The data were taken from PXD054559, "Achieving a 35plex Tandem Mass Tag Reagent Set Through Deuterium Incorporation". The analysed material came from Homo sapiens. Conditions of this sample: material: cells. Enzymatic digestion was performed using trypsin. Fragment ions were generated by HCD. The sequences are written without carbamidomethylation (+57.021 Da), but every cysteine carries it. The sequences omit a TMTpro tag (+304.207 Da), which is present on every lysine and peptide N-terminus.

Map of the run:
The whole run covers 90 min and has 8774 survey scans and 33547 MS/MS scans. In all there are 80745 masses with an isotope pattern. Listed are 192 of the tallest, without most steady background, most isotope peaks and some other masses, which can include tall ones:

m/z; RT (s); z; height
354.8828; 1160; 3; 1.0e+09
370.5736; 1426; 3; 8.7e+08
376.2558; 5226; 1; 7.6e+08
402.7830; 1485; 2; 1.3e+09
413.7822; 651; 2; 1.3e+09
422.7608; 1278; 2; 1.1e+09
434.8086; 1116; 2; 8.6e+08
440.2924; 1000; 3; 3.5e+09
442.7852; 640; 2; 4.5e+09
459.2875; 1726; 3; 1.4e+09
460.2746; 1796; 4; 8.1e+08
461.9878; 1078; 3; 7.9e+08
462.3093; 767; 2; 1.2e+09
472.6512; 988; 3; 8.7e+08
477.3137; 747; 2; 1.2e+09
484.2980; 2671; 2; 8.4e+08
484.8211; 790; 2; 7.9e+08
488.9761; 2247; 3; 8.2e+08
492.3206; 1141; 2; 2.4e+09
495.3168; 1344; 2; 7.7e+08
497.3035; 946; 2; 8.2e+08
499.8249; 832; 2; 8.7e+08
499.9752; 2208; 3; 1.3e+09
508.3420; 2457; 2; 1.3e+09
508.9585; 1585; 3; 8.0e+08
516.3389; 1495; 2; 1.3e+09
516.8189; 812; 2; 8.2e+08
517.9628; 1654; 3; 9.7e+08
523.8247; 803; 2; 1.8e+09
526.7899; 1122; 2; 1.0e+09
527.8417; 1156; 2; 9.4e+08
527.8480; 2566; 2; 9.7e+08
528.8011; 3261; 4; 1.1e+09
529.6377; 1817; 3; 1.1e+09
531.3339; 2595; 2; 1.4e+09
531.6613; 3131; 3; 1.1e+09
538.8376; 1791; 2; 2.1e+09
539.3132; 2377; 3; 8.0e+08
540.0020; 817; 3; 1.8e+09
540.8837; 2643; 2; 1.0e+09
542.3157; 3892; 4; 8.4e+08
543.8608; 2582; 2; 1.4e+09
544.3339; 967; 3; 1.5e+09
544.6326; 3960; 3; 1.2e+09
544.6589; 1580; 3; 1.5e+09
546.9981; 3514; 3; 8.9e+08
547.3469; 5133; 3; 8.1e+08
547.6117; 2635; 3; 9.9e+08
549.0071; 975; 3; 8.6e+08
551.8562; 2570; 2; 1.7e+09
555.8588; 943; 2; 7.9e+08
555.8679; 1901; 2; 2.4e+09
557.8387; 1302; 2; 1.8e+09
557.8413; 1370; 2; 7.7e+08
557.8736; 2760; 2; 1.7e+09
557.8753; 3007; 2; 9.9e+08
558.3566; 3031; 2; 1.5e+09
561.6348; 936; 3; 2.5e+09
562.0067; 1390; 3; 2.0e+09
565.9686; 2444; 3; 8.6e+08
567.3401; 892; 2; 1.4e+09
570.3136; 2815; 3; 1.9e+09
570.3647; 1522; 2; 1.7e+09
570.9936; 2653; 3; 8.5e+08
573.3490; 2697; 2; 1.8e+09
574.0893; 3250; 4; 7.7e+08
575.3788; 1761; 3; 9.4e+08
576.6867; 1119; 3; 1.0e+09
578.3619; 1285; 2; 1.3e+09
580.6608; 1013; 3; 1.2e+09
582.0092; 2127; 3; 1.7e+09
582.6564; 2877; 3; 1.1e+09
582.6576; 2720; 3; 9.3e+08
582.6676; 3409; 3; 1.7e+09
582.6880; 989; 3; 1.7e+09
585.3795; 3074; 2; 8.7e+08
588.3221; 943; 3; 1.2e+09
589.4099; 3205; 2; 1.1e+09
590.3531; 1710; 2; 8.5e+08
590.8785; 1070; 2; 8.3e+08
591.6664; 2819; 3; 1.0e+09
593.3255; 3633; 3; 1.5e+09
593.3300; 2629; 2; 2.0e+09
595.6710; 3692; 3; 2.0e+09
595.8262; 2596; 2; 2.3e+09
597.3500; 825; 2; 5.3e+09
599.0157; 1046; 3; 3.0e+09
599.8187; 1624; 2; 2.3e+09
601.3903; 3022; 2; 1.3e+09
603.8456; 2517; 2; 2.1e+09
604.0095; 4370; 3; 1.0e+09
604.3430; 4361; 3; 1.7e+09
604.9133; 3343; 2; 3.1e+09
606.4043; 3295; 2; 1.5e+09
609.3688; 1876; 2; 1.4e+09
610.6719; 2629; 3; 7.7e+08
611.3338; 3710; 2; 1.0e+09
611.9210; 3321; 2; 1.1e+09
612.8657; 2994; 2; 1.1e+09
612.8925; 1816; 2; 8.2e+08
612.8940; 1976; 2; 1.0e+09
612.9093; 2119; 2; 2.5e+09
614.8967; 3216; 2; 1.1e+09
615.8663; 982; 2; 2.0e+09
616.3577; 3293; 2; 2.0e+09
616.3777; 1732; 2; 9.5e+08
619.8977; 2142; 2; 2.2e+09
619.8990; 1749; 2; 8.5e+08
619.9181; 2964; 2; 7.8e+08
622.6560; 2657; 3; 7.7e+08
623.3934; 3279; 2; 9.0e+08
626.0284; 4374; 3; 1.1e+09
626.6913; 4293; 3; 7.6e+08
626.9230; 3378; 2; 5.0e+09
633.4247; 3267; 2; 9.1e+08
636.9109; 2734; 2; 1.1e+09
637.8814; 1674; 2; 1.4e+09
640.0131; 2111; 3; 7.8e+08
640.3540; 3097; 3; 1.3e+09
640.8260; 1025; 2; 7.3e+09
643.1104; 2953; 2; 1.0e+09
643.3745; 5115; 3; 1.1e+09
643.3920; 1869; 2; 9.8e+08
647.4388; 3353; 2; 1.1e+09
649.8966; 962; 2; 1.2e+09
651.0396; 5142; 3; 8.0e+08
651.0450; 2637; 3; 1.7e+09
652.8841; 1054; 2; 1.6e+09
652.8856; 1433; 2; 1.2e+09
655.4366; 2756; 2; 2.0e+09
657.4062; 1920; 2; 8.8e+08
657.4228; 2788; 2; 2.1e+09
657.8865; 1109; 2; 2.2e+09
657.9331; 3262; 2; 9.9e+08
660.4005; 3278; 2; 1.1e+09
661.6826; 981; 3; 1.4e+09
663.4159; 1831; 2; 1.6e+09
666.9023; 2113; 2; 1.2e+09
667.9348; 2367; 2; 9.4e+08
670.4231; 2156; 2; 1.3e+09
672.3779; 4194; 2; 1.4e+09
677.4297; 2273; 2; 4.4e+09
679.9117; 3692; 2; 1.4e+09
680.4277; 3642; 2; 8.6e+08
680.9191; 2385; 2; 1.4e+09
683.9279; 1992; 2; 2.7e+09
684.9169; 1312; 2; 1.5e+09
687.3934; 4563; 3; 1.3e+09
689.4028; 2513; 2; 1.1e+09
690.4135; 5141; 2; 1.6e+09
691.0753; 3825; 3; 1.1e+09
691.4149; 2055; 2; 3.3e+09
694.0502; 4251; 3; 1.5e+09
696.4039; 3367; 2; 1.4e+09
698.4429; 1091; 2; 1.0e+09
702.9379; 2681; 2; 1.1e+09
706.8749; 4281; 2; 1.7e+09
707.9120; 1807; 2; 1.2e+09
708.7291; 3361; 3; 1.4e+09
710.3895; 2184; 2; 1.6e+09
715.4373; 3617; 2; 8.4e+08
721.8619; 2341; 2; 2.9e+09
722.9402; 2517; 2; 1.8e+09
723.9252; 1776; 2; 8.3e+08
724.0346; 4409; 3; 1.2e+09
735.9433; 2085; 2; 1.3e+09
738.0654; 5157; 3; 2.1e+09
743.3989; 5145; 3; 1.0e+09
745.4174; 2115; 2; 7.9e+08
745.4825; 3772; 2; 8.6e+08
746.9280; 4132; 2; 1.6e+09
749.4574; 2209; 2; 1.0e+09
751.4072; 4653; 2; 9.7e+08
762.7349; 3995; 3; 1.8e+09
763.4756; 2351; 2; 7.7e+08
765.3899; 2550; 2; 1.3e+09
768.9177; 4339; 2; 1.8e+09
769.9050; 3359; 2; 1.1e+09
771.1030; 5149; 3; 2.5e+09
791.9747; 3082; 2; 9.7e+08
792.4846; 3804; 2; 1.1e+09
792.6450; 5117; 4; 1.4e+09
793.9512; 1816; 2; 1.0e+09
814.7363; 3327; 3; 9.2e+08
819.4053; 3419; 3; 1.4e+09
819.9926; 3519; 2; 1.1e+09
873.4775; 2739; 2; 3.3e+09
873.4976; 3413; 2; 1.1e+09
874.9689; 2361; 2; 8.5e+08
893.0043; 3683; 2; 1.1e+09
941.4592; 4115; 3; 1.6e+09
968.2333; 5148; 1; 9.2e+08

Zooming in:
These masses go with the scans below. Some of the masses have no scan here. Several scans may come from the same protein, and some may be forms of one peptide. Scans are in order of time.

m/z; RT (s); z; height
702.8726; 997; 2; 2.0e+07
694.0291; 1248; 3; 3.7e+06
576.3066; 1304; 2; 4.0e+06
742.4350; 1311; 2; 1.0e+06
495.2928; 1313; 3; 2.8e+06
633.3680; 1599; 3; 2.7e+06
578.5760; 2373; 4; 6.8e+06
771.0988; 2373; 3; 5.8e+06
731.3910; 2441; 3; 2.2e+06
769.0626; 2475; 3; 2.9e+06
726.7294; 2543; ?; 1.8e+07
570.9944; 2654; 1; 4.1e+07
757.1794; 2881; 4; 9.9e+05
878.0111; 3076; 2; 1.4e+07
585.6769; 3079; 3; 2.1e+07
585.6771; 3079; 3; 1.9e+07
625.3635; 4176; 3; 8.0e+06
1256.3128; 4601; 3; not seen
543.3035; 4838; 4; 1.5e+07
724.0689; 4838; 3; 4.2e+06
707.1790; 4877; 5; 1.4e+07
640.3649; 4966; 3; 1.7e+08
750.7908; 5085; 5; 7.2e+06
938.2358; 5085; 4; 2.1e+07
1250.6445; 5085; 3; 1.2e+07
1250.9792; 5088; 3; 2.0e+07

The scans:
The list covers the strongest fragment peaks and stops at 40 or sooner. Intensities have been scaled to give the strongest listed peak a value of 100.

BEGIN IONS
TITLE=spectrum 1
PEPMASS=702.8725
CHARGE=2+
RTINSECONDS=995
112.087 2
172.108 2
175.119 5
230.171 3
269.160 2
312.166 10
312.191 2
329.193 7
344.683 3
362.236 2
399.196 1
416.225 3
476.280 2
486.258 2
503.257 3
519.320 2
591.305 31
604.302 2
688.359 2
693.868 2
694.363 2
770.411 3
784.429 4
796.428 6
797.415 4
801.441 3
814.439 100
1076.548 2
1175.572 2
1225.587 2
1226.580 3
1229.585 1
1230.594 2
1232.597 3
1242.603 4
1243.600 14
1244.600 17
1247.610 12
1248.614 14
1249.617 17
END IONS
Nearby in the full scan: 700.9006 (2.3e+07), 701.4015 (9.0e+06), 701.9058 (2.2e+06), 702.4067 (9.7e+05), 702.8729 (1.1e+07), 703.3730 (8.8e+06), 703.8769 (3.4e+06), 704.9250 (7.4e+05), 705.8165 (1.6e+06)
Rank 1: GNDPLTSSPGR
Confidence: almost certain
Peak annotations: 814.439 y8 | 591.305 b3 | 312.166 y3-NH3 | 329.193 y3 | 796.428 y8-H2O | 175.119 y1 | 797.415 y8-NH3 | 503.257 y5 | 416.225 y4 | 801.441 b5 | 604.302 y6 | 476.280 b2 | 688.359 b4 | 694.363 precursor-NH3(2+) | 693.868 precursor-H2O(2+) | 112.087 imm R-NH3 | 312.191 PLT internal | 486.258 PLTSS internal | 362.236 b1 | 1076.548 b8 | 399.196 y4-NH3

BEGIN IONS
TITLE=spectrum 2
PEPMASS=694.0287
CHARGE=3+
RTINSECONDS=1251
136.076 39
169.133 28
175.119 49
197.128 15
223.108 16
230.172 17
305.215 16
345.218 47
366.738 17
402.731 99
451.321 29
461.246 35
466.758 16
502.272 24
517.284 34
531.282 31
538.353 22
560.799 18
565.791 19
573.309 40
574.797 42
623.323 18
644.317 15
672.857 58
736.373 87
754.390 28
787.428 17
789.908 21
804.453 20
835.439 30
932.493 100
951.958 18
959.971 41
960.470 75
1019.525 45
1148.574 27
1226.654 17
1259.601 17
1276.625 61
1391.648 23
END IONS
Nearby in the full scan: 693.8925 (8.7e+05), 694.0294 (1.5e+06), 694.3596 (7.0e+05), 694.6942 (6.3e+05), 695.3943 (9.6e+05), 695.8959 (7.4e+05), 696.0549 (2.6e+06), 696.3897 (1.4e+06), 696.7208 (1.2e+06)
Rank 1: RLDDQESPVYAAQQR
Confidence: almost certain
Peak annotations: 932.493 y8 | 402.731 b4(2+) | 736.373 y6 | 1276.625 y11 | 672.857 b9(2+) | 175.119 y1 | 345.218 b3(2+) | 1019.525 y9 | 574.797 b7(2+) | 573.309 y5 | 136.076 imm Y | 531.282 b6(2+) | 835.439 y7 | 754.390 b10(2+) | 169.133 PV-CO internal | 1148.574 b7 | 502.272 y4 | 1391.648 y12 | 789.908 b11(2+) | 804.453 b4 | 565.791 b7-H2O(2+) | 623.323 b8(2+) | 787.428 b4-NH3 | 1259.601 y11-NH3 | 466.758 b5(2+) | 305.215 tag ion | 197.128 PV internal

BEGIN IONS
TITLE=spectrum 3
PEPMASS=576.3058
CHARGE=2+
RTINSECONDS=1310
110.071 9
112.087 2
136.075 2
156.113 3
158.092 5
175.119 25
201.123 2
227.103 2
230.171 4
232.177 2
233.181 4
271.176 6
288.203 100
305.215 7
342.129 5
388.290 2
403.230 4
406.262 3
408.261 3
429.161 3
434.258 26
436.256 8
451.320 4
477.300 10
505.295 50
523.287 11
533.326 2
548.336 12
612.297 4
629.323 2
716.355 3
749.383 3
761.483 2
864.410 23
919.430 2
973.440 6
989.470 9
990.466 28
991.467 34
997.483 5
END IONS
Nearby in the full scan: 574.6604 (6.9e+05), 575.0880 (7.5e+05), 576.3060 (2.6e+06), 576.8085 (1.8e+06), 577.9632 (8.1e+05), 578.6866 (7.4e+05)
Rank 1: MSPEDIR
Confidence: almost certain
Peak annotations: 288.203 y2 | 175.119 y1 | 864.410 b5 | 523.287 b2 | 436.256 b1 | 305.215 tag ion | 271.176 y2-NH3 | 342.129 PED internal | 158.092 y1-NH3 | 403.230 y3 | 612.297 y5-NH3 | 429.161 SPED internal | 749.383 b4 | 408.261 a1 | 716.355 y6 | 629.323 y5 | 112.087 imm R-NH3 | 227.103 PE internal

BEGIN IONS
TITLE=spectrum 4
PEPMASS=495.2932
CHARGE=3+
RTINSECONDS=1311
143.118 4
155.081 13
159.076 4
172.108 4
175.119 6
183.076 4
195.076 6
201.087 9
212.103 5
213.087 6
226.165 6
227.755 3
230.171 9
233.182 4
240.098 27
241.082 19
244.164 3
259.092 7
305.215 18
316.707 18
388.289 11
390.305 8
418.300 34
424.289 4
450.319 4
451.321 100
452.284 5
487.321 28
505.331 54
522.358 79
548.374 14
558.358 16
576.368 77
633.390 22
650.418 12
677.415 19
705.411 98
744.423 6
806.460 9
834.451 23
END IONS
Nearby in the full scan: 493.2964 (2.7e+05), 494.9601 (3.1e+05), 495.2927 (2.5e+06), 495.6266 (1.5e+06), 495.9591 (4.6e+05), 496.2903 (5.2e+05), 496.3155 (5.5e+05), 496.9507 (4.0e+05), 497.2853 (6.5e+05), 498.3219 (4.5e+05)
Rank 1: LSAEEQAK
Confidence: almost certain
Peak annotations: 451.321 y1 | 705.411 b4 | 522.358 y2 | 576.368 b3 | 505.331 b2 | 418.300 b1 | 487.321 b2-H2O | 834.451 b5 | 633.390 y3-NH3 | 241.082 EE-H2O internal | 677.415 a4 | 305.215 tag ion | 558.358 b3-H2O | 548.374 a3 | 650.418 y3 | 201.087 AE internal | 806.460 a5 | 390.305 a1 | 259.092 EE internal | 226.165 y1(2+) | 183.076 AE-H2O internal | 159.076 SA internal

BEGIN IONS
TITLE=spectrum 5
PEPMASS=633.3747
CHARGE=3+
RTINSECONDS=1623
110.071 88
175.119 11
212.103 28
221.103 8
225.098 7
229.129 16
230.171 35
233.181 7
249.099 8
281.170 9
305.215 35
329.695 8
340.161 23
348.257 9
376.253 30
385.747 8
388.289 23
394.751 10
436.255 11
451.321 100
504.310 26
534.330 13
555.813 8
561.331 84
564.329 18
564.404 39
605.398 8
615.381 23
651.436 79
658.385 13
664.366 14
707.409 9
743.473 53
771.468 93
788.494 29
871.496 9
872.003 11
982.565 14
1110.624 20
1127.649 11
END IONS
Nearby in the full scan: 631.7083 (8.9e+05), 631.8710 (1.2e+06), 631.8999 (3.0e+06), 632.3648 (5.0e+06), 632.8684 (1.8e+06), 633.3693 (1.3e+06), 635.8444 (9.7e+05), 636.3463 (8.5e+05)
Rank 1: AQGPLPNQHSLK
Confidence: almost certain
Peak annotations: 451.321 y1 | 771.468 b5 | 110.071 imm H | 561.331 b3 | 651.436 y3 | 743.473 a5 | 564.404 y2 | 305.215 tag ion | 376.253 b1 | 788.494 y4 | 212.103 PN internal | 504.310 b2 | 340.161 PNQ internal | 1110.624 b8 | 564.329 y7(2+) | 982.565 b7 | 658.385 b4 | 1127.649 y7 | 394.751 y4(2+) | 348.257 a1 | 555.813 y7-NH3(2+) | 385.747 y4-H2O(2+) | 225.098 HS internal

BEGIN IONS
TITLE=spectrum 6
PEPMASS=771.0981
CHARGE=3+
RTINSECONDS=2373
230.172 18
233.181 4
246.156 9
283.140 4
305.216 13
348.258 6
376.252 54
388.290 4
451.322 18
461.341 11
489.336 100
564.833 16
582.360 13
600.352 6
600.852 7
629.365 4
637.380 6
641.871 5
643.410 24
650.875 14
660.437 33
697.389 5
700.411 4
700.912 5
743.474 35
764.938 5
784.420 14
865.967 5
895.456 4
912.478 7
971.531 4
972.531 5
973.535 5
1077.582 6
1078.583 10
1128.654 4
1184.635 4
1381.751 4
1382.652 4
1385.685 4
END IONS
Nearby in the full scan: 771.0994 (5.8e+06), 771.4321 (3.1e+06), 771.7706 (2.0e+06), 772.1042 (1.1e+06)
Rank 1: KFEDATVQSDMK
Confidence: almost certain
Peak annotations: 451.322 y1 | 564.833 b4(2+) | 650.875 b6(2+) | 784.420 y4 | 305.216 tag ion | 582.360 y2 | 912.478 y5 | 600.852 b5(2+) iso1 | 600.352 b5(2+) | 697.389 y3 | 641.871 b6-H2O(2+) | 700.912 b7(2+) iso1 | 895.456 y5-NH3 | 700.411 b7(2+) | 1128.654 b4

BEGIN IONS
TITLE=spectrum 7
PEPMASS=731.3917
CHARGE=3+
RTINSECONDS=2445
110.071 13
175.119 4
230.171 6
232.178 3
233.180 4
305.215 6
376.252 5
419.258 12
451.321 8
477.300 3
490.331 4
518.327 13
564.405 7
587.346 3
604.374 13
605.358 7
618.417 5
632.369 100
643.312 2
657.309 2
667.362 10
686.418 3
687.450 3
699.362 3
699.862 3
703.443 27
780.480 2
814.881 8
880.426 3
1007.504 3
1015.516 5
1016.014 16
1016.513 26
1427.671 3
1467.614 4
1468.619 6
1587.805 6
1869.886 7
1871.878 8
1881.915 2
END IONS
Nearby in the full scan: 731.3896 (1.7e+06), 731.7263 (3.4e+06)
Rank 1: FIHEM[Oxidation]PGHEETLK
Confidence: less likely
Alternatives: GRARDEAEM[Oxidation]EYLK, less likely
Different peptides fit this precursor.
Peak annotations, taking the likeliest candidate: 110.071 imm H | 451.321 y1 | 814.881 b11(2+) | 564.405 y2 | 305.215 tag ion

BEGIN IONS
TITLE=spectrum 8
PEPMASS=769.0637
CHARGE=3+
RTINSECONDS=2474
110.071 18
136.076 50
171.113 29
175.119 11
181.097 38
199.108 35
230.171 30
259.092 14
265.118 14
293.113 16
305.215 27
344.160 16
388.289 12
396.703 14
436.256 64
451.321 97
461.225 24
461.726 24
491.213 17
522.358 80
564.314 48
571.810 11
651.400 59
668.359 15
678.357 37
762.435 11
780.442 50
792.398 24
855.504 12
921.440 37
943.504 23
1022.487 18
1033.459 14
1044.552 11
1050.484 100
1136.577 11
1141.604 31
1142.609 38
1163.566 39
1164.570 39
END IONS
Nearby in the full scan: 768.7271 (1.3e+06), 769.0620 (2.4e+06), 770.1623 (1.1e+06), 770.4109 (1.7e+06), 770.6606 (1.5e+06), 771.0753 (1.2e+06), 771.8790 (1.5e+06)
Rank 1: MQNNEELPTYEEAK via the M+1 peak
Confidence: almost certain
Peak annotations: 1050.484 b6 | 451.321 y1 | 522.358 y2 | 436.256 b1 | 651.400 y3 | 780.442 y4 | 136.076 imm Y | 564.314 b2 | 1164.570 b7 iso1 | 1163.566 b7 | 181.097 PT-H2O internal | 1142.609 y7 iso1 | 678.357 b3 | 921.440 b5 | 199.108 PT internal | 1141.604 y7 | 171.113 PT-CO internal | 305.215 tag ion | 792.398 b4 | 943.504 y5 | 1022.487 a6 | 491.213 PTYE internal | 293.113 YE internal | 265.118 TY internal | 1033.459 b6-NH3 | 259.092 EE internal | 1044.552 y6 | 762.435 y4-H2O

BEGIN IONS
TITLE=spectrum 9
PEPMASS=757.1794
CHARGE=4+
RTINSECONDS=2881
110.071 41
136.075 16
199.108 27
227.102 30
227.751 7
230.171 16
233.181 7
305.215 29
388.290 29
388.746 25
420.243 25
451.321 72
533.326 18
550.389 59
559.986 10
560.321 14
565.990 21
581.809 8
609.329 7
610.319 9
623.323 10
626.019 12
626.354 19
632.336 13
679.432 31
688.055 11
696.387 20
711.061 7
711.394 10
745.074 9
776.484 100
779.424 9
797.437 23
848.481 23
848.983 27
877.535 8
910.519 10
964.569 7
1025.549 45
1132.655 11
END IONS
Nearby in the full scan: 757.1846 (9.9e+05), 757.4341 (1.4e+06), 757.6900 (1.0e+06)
Rank 1: DIYTIDHTKPTPASTPEVK
Confidence: almost certain
Peak annotations: 776.484 y4 | 451.321 y1 | 550.389 y2 | 1025.549 b6 | 110.071 imm H | 679.432 y3 | 227.102 PE internal | 305.215 tag ion | 848.983 b9(2+) iso1 | 199.108 PT internal | 388.746 y4(2+) | 420.243 b1 | 848.481 b9(2+) | 797.437 b4 | 565.990 b9(3+) | 696.387 b3 | 533.326 b2 | 136.075 imm Y | 632.336 b8(2+) | 688.055 b13(3+) | 1132.655 y8 | 910.519 b5 | 623.323 b8-H2O(2+) | 779.424 b4-H2O | 581.809 b7(2+) | 877.535 y5 | 964.569 y6

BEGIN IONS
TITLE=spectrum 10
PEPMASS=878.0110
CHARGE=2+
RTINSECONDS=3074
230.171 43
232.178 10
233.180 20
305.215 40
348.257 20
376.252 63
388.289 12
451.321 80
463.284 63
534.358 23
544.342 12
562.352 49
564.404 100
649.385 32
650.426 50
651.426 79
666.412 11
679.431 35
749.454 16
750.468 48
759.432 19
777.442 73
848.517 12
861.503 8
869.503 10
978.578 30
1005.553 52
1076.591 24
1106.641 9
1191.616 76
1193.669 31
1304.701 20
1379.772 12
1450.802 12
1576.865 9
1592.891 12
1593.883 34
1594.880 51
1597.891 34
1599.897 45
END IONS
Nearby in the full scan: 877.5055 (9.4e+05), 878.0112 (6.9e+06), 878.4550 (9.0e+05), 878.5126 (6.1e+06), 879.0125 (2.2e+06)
Rank 1: ASVSQVEADLK
Confidence: almost certain
Peak annotations: 564.404 y2 | 451.321 y1 | 1191.616 b9 | 777.442 b5 | 376.252 b1 | 463.284 b2 | 1005.553 b7 | 562.352 b3 | 750.468 y4 | 305.215 tag ion | 679.431 y3 | 649.385 b4 | 1193.669 y8 | 978.578 y6 | 1076.591 b8 | 534.358 a3 | 348.257 a1 | 1304.701 b10 | 759.432 b5-H2O | 1379.772 y10 | 544.342 b3-H2O | 869.503 precursor-NH3(2+) | 1106.641 y7 | 861.503 y5-H2O

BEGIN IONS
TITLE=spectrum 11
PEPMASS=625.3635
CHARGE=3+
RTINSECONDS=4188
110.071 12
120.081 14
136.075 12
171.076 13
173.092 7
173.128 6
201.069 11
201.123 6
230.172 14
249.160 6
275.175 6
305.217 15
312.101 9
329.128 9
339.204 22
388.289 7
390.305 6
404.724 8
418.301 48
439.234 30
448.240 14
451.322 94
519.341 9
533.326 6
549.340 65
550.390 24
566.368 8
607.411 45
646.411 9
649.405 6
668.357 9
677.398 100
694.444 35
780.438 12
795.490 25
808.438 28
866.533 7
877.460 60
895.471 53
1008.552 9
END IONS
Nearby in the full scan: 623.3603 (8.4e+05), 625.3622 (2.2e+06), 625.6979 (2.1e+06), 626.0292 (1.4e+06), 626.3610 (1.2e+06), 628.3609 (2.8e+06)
Rank 1: LMQMSLATSGVK
Confidence: almost certain
Peak annotations: 677.398 b3 | 451.322 y1 | 549.340 b2 | 877.460 b5-H2O | 895.471 b5 | 418.301 b1 | 607.411 y3 | 694.444 y4 | 808.438 b4 | 795.490 y5 | 550.390 y2 | 305.217 tag ion | 1008.552 b6 | 173.092 AT internal | 866.533 y6 | 649.405 a3 | 390.305 a1 | 173.128 SL-CO internal | 201.123 SL internal

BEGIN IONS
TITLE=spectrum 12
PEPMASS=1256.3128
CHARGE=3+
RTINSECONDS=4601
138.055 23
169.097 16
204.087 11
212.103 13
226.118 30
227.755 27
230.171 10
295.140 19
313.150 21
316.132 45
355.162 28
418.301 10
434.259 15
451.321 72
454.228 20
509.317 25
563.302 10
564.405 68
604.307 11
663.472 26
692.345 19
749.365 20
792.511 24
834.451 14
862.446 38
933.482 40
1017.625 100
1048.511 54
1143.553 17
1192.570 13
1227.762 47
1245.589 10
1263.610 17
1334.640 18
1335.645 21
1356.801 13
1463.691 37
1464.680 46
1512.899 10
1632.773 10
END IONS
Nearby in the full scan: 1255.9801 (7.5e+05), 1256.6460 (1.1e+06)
Rank 1: EEEGLAN[Deamidated]GSAAEPAM[Oxidation]PNTYGVEPLPQEVLK via the M+1 peak
Confidence: highly likely
Peak annotations: 1017.625 y6 | 451.321 y1 | 564.405 y2 | 1048.511 b7 | 1227.762 y8 | 316.132 PAM[Oxidation] internal | 933.482 b6 | 862.446 b5 | 1463.691 b12 | 226.118 PQ internal | 355.162 PQE internal | 663.472 y3 | 509.317 y6(2+) | 792.511 y4 | 1335.645 b11 iso1 | 313.150 PNT internal | 454.228 PQEV internal | 749.365 b4 | 295.140 PNT-H2O internal | 692.345 b3 | 1334.640 b11 | 1263.610 b10 | 169.097 PA internal | 434.259 b1 | 834.451 a5 | 1356.801 y9 | 212.103 PN internal | 1192.570 b9 | 1245.589 b10-H2O | 1512.899 y11 | 563.302 b2

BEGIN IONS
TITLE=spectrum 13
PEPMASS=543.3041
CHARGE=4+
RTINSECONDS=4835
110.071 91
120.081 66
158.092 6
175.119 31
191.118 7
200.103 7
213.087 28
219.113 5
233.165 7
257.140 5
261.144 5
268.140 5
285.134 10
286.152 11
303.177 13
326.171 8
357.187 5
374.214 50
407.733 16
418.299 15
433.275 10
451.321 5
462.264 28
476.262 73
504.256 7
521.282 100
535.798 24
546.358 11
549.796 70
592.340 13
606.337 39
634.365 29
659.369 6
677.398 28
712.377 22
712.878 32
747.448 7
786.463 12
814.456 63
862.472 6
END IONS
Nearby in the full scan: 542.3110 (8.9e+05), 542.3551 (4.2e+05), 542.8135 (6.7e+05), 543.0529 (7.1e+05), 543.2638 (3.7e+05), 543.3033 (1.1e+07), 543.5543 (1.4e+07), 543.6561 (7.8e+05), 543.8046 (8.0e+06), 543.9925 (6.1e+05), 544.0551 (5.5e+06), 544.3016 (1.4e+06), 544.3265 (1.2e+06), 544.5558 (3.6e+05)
Rank 1: QIMHHFIPDLLFAQR
Confidence: almost certain
Peak annotations: 521.282 y4 | 110.071 imm H | 476.262 b5(2+) | 549.796 b6(2+) | 120.081 imm F | 814.456 b4 | 374.214 y3 | 606.337 b7(2+) | 712.878 b9(2+) iso1 | 175.119 y1 | 634.365 y5 | 213.087 PD internal | 677.398 b3 | 712.377 b9(2+) | 407.733 b4(2+) | 303.177 y2 | 786.463 a4 | 546.358 b2 | 286.152 y2-NH3 | 433.275 b1 | 285.134 HF internal | 326.171 IPD internal | 200.103 AQ internal | 191.118 FA-CO internal | 504.256 y4-NH3 | 747.448 y6 | 862.472 y7 | 158.092 y1-NH3 | 357.187 y3-NH3 | 257.140 HF-CO internal | 219.113 FA internal | 261.144 y4(2+)

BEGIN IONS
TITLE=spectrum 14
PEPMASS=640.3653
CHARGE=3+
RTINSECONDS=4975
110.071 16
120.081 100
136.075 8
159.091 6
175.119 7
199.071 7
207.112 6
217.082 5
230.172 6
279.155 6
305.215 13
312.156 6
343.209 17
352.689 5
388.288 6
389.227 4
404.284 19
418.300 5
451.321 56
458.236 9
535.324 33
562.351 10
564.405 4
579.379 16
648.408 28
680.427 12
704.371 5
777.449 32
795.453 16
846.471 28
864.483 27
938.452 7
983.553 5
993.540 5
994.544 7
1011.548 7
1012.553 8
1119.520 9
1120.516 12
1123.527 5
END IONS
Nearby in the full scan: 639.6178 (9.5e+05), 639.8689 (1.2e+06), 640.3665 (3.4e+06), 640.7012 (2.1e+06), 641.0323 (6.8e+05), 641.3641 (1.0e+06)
Rank 1: VMLESFIDTQK
Confidence: almost certain
Peak annotations: 120.081 imm F | 451.321 y1 | 535.324 b2 | 777.449 b4 | 846.471 b5-H2O | 648.408 b3 | 864.483 b5 | 404.284 b1 | 795.453 y4 | 579.379 y2 | 305.215 tag ion | 680.427 y3 | 562.351 y2-NH3 | 1012.553 b6 iso1 | 199.071 ES-H2O internal | 1011.548 b6 | 993.540 b6-H2O | 217.082 ES internal | 983.553 a6 | 389.227 y4-H2O(2+)

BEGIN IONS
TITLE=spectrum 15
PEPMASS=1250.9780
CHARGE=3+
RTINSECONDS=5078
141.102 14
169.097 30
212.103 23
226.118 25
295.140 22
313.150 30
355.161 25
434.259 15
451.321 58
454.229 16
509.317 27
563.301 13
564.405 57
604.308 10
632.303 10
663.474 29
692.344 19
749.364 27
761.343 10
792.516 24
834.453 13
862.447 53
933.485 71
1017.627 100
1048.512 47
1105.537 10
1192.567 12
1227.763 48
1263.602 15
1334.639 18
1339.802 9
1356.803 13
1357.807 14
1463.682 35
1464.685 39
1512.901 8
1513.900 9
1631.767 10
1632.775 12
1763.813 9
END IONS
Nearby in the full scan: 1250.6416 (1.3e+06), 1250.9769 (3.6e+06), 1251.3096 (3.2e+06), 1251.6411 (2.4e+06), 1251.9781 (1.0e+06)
Rank 1: EEEGLAN[Deamidated]GSAAEPAMPNTYGVEPLPQEVLK via the M+1 peak
Confidence: highly likely
Peak annotations: 1017.627 y6 | 933.485 b6 | 451.321 y1 | 564.405 y2 | 862.447 b5 | 1227.763 y8 | 1048.512 b7 | 1464.685 b12 iso1 | 1463.682 b12 | 313.150 PNT internal | 169.097 PA internal | 663.474 y3 | 749.364 b4 | 509.317 y6(2+) | 226.118 PQ internal | 355.161 PQE internal | 792.516 y4 | 212.103 PN internal | 295.140 PNT-H2O internal | 692.344 b3 | 1334.639 b11 | 454.229 PQEV internal | 434.259 b1 | 1263.602 b10 | 1357.807 y9 iso1 | 141.102 PA-CO internal | 1356.803 y9 | 834.453 a5 | 563.301 b2 | 1632.775 b14 iso1 | 1192.567 b9 | 632.303 PNTYGV internal | 1631.767 b14 | 1105.537 b8 | 1513.900 y11 iso1 | 1512.901 y11

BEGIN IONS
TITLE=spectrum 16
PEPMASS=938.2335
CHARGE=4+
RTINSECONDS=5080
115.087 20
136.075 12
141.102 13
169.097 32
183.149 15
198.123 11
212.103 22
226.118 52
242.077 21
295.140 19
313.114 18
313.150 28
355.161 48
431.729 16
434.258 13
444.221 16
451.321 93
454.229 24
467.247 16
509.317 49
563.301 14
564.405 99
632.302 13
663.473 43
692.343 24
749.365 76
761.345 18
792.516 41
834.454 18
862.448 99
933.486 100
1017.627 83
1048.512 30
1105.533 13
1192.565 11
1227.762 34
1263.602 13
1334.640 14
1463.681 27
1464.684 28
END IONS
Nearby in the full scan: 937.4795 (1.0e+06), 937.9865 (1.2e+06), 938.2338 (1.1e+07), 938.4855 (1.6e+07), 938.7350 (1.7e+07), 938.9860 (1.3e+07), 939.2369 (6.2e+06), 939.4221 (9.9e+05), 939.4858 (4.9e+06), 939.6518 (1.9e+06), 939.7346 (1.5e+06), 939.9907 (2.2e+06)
Rank 1: EEEGLAN[Deamidated]GSAAEPAMPNTYGVEPLPQEVLK
Confidence: almost certain
Peak annotations: 933.486 b6 | 564.405 y2 | 862.448 b5 | 451.321 y1 | 1017.627 y6 | 749.365 b4 | 226.118 PQ internal | 509.317 y6(2+) | 355.161 PQE internal | 663.473 y3 | 792.516 y4 | 1227.762 y8 | 169.097 PA internal | 1048.512 b7 | 313.150 PNT internal | 1464.684 b12 iso1 | 1463.681 b12 | 692.343 b3 | 454.229 PQEV internal | 212.103 PN internal | 295.140 PNT-H2O internal | 834.454 a5 | 563.301 b2 | 1334.640 b11 | 632.302 PNTYGV internal | 1105.533 b8 | 434.258 b1 | 141.102 PA-CO internal | 1263.602 b10 | 136.075 imm Y | 198.123 PQ-CO internal | 1192.565 b9

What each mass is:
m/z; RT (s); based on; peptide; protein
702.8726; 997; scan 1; GNDPLTSSPGR; MCM2
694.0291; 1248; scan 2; RLDDQESPVYAAQQR; SIN3A
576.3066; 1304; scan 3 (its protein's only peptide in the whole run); MSPEDIR; MSLN (rests on one peptide)
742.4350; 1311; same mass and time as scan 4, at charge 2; LSAEEQAK; SIN3A
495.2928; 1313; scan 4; LSAEEQAK; SIN3A
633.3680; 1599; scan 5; AQGPLPNQHSLK; AMOT
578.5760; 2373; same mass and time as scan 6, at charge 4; KFEDATVQSDMK; HSPA2
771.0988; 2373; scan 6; KFEDATVQSDMK; HSPA2
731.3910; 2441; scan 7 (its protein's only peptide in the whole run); FIHEM[Oxidation]PGHEETLK (only a guess); PKHD1, if the peptide is right (rests on one peptide)
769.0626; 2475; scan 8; MQNNEELPTYEEAK via the M+1 peak; AMOT
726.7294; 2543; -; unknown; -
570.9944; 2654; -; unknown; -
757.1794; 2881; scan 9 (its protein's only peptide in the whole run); DIYTIDHTKPTPASTPEVK; KDM4C (rests on one peptide)
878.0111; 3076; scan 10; ASVSQVEADLK; CKAP4
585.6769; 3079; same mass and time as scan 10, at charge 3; ASVSQVEADLK; CKAP4
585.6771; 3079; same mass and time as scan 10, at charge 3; ASVSQVEADLK; CKAP4
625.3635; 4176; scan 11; LMQMSLATSGVK; AMOT
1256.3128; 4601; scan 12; EEEGLAN[Deamidated]GSAAEPAM[Oxidation]PNTYGVEPLPQEVLK via the M+1 peak; MCM2
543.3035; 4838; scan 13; QIMHHFIPDLLFAQR; SIN3A
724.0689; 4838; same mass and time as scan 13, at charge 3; QIMHHFIPDLLFAQR; SIN3A
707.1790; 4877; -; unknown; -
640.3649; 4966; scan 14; VMLESFIDTQK; MCM2
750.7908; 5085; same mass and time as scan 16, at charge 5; EEEGLAN[Deamidated]GSAAEPAMPNTYGVEPLPQEVLK; MCM2
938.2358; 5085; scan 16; EEEGLAN[Deamidated]GSAAEPAMPNTYGVEPLPQEVLK; MCM2
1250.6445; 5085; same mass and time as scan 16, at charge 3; EEEGLAN[Deamidated]GSAAEPAMPNTYGVEPLPQEVLK; MCM2
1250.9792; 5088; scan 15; EEEGLAN[Deamidated]GSAAEPAMPNTYGVEPLPQEVLK via the M+1 peak; MCM2

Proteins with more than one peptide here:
- Scans 1, 12, 14, 15 and 16: 3 peptides of DNA replication licensing factor MCM2 (MCM2, P49736). These scans cover residues 20-30, 692-721 and 797-807 of its 904 residues.
- Scans 2, 4 and 13: 3 peptides of Paired amphipathic helix protein Sin3a (SIN3A, Q96ST3). These scans cover residues 4-18, 643-650 and 814-828 of its 1273 residues.
- Scans 5, 8 and 11: 3 peptides of Angiomotin (AMOT, Q4VCS5). These scans cover residues 100-113, 178-189 and 220-231 of its 1084 residues.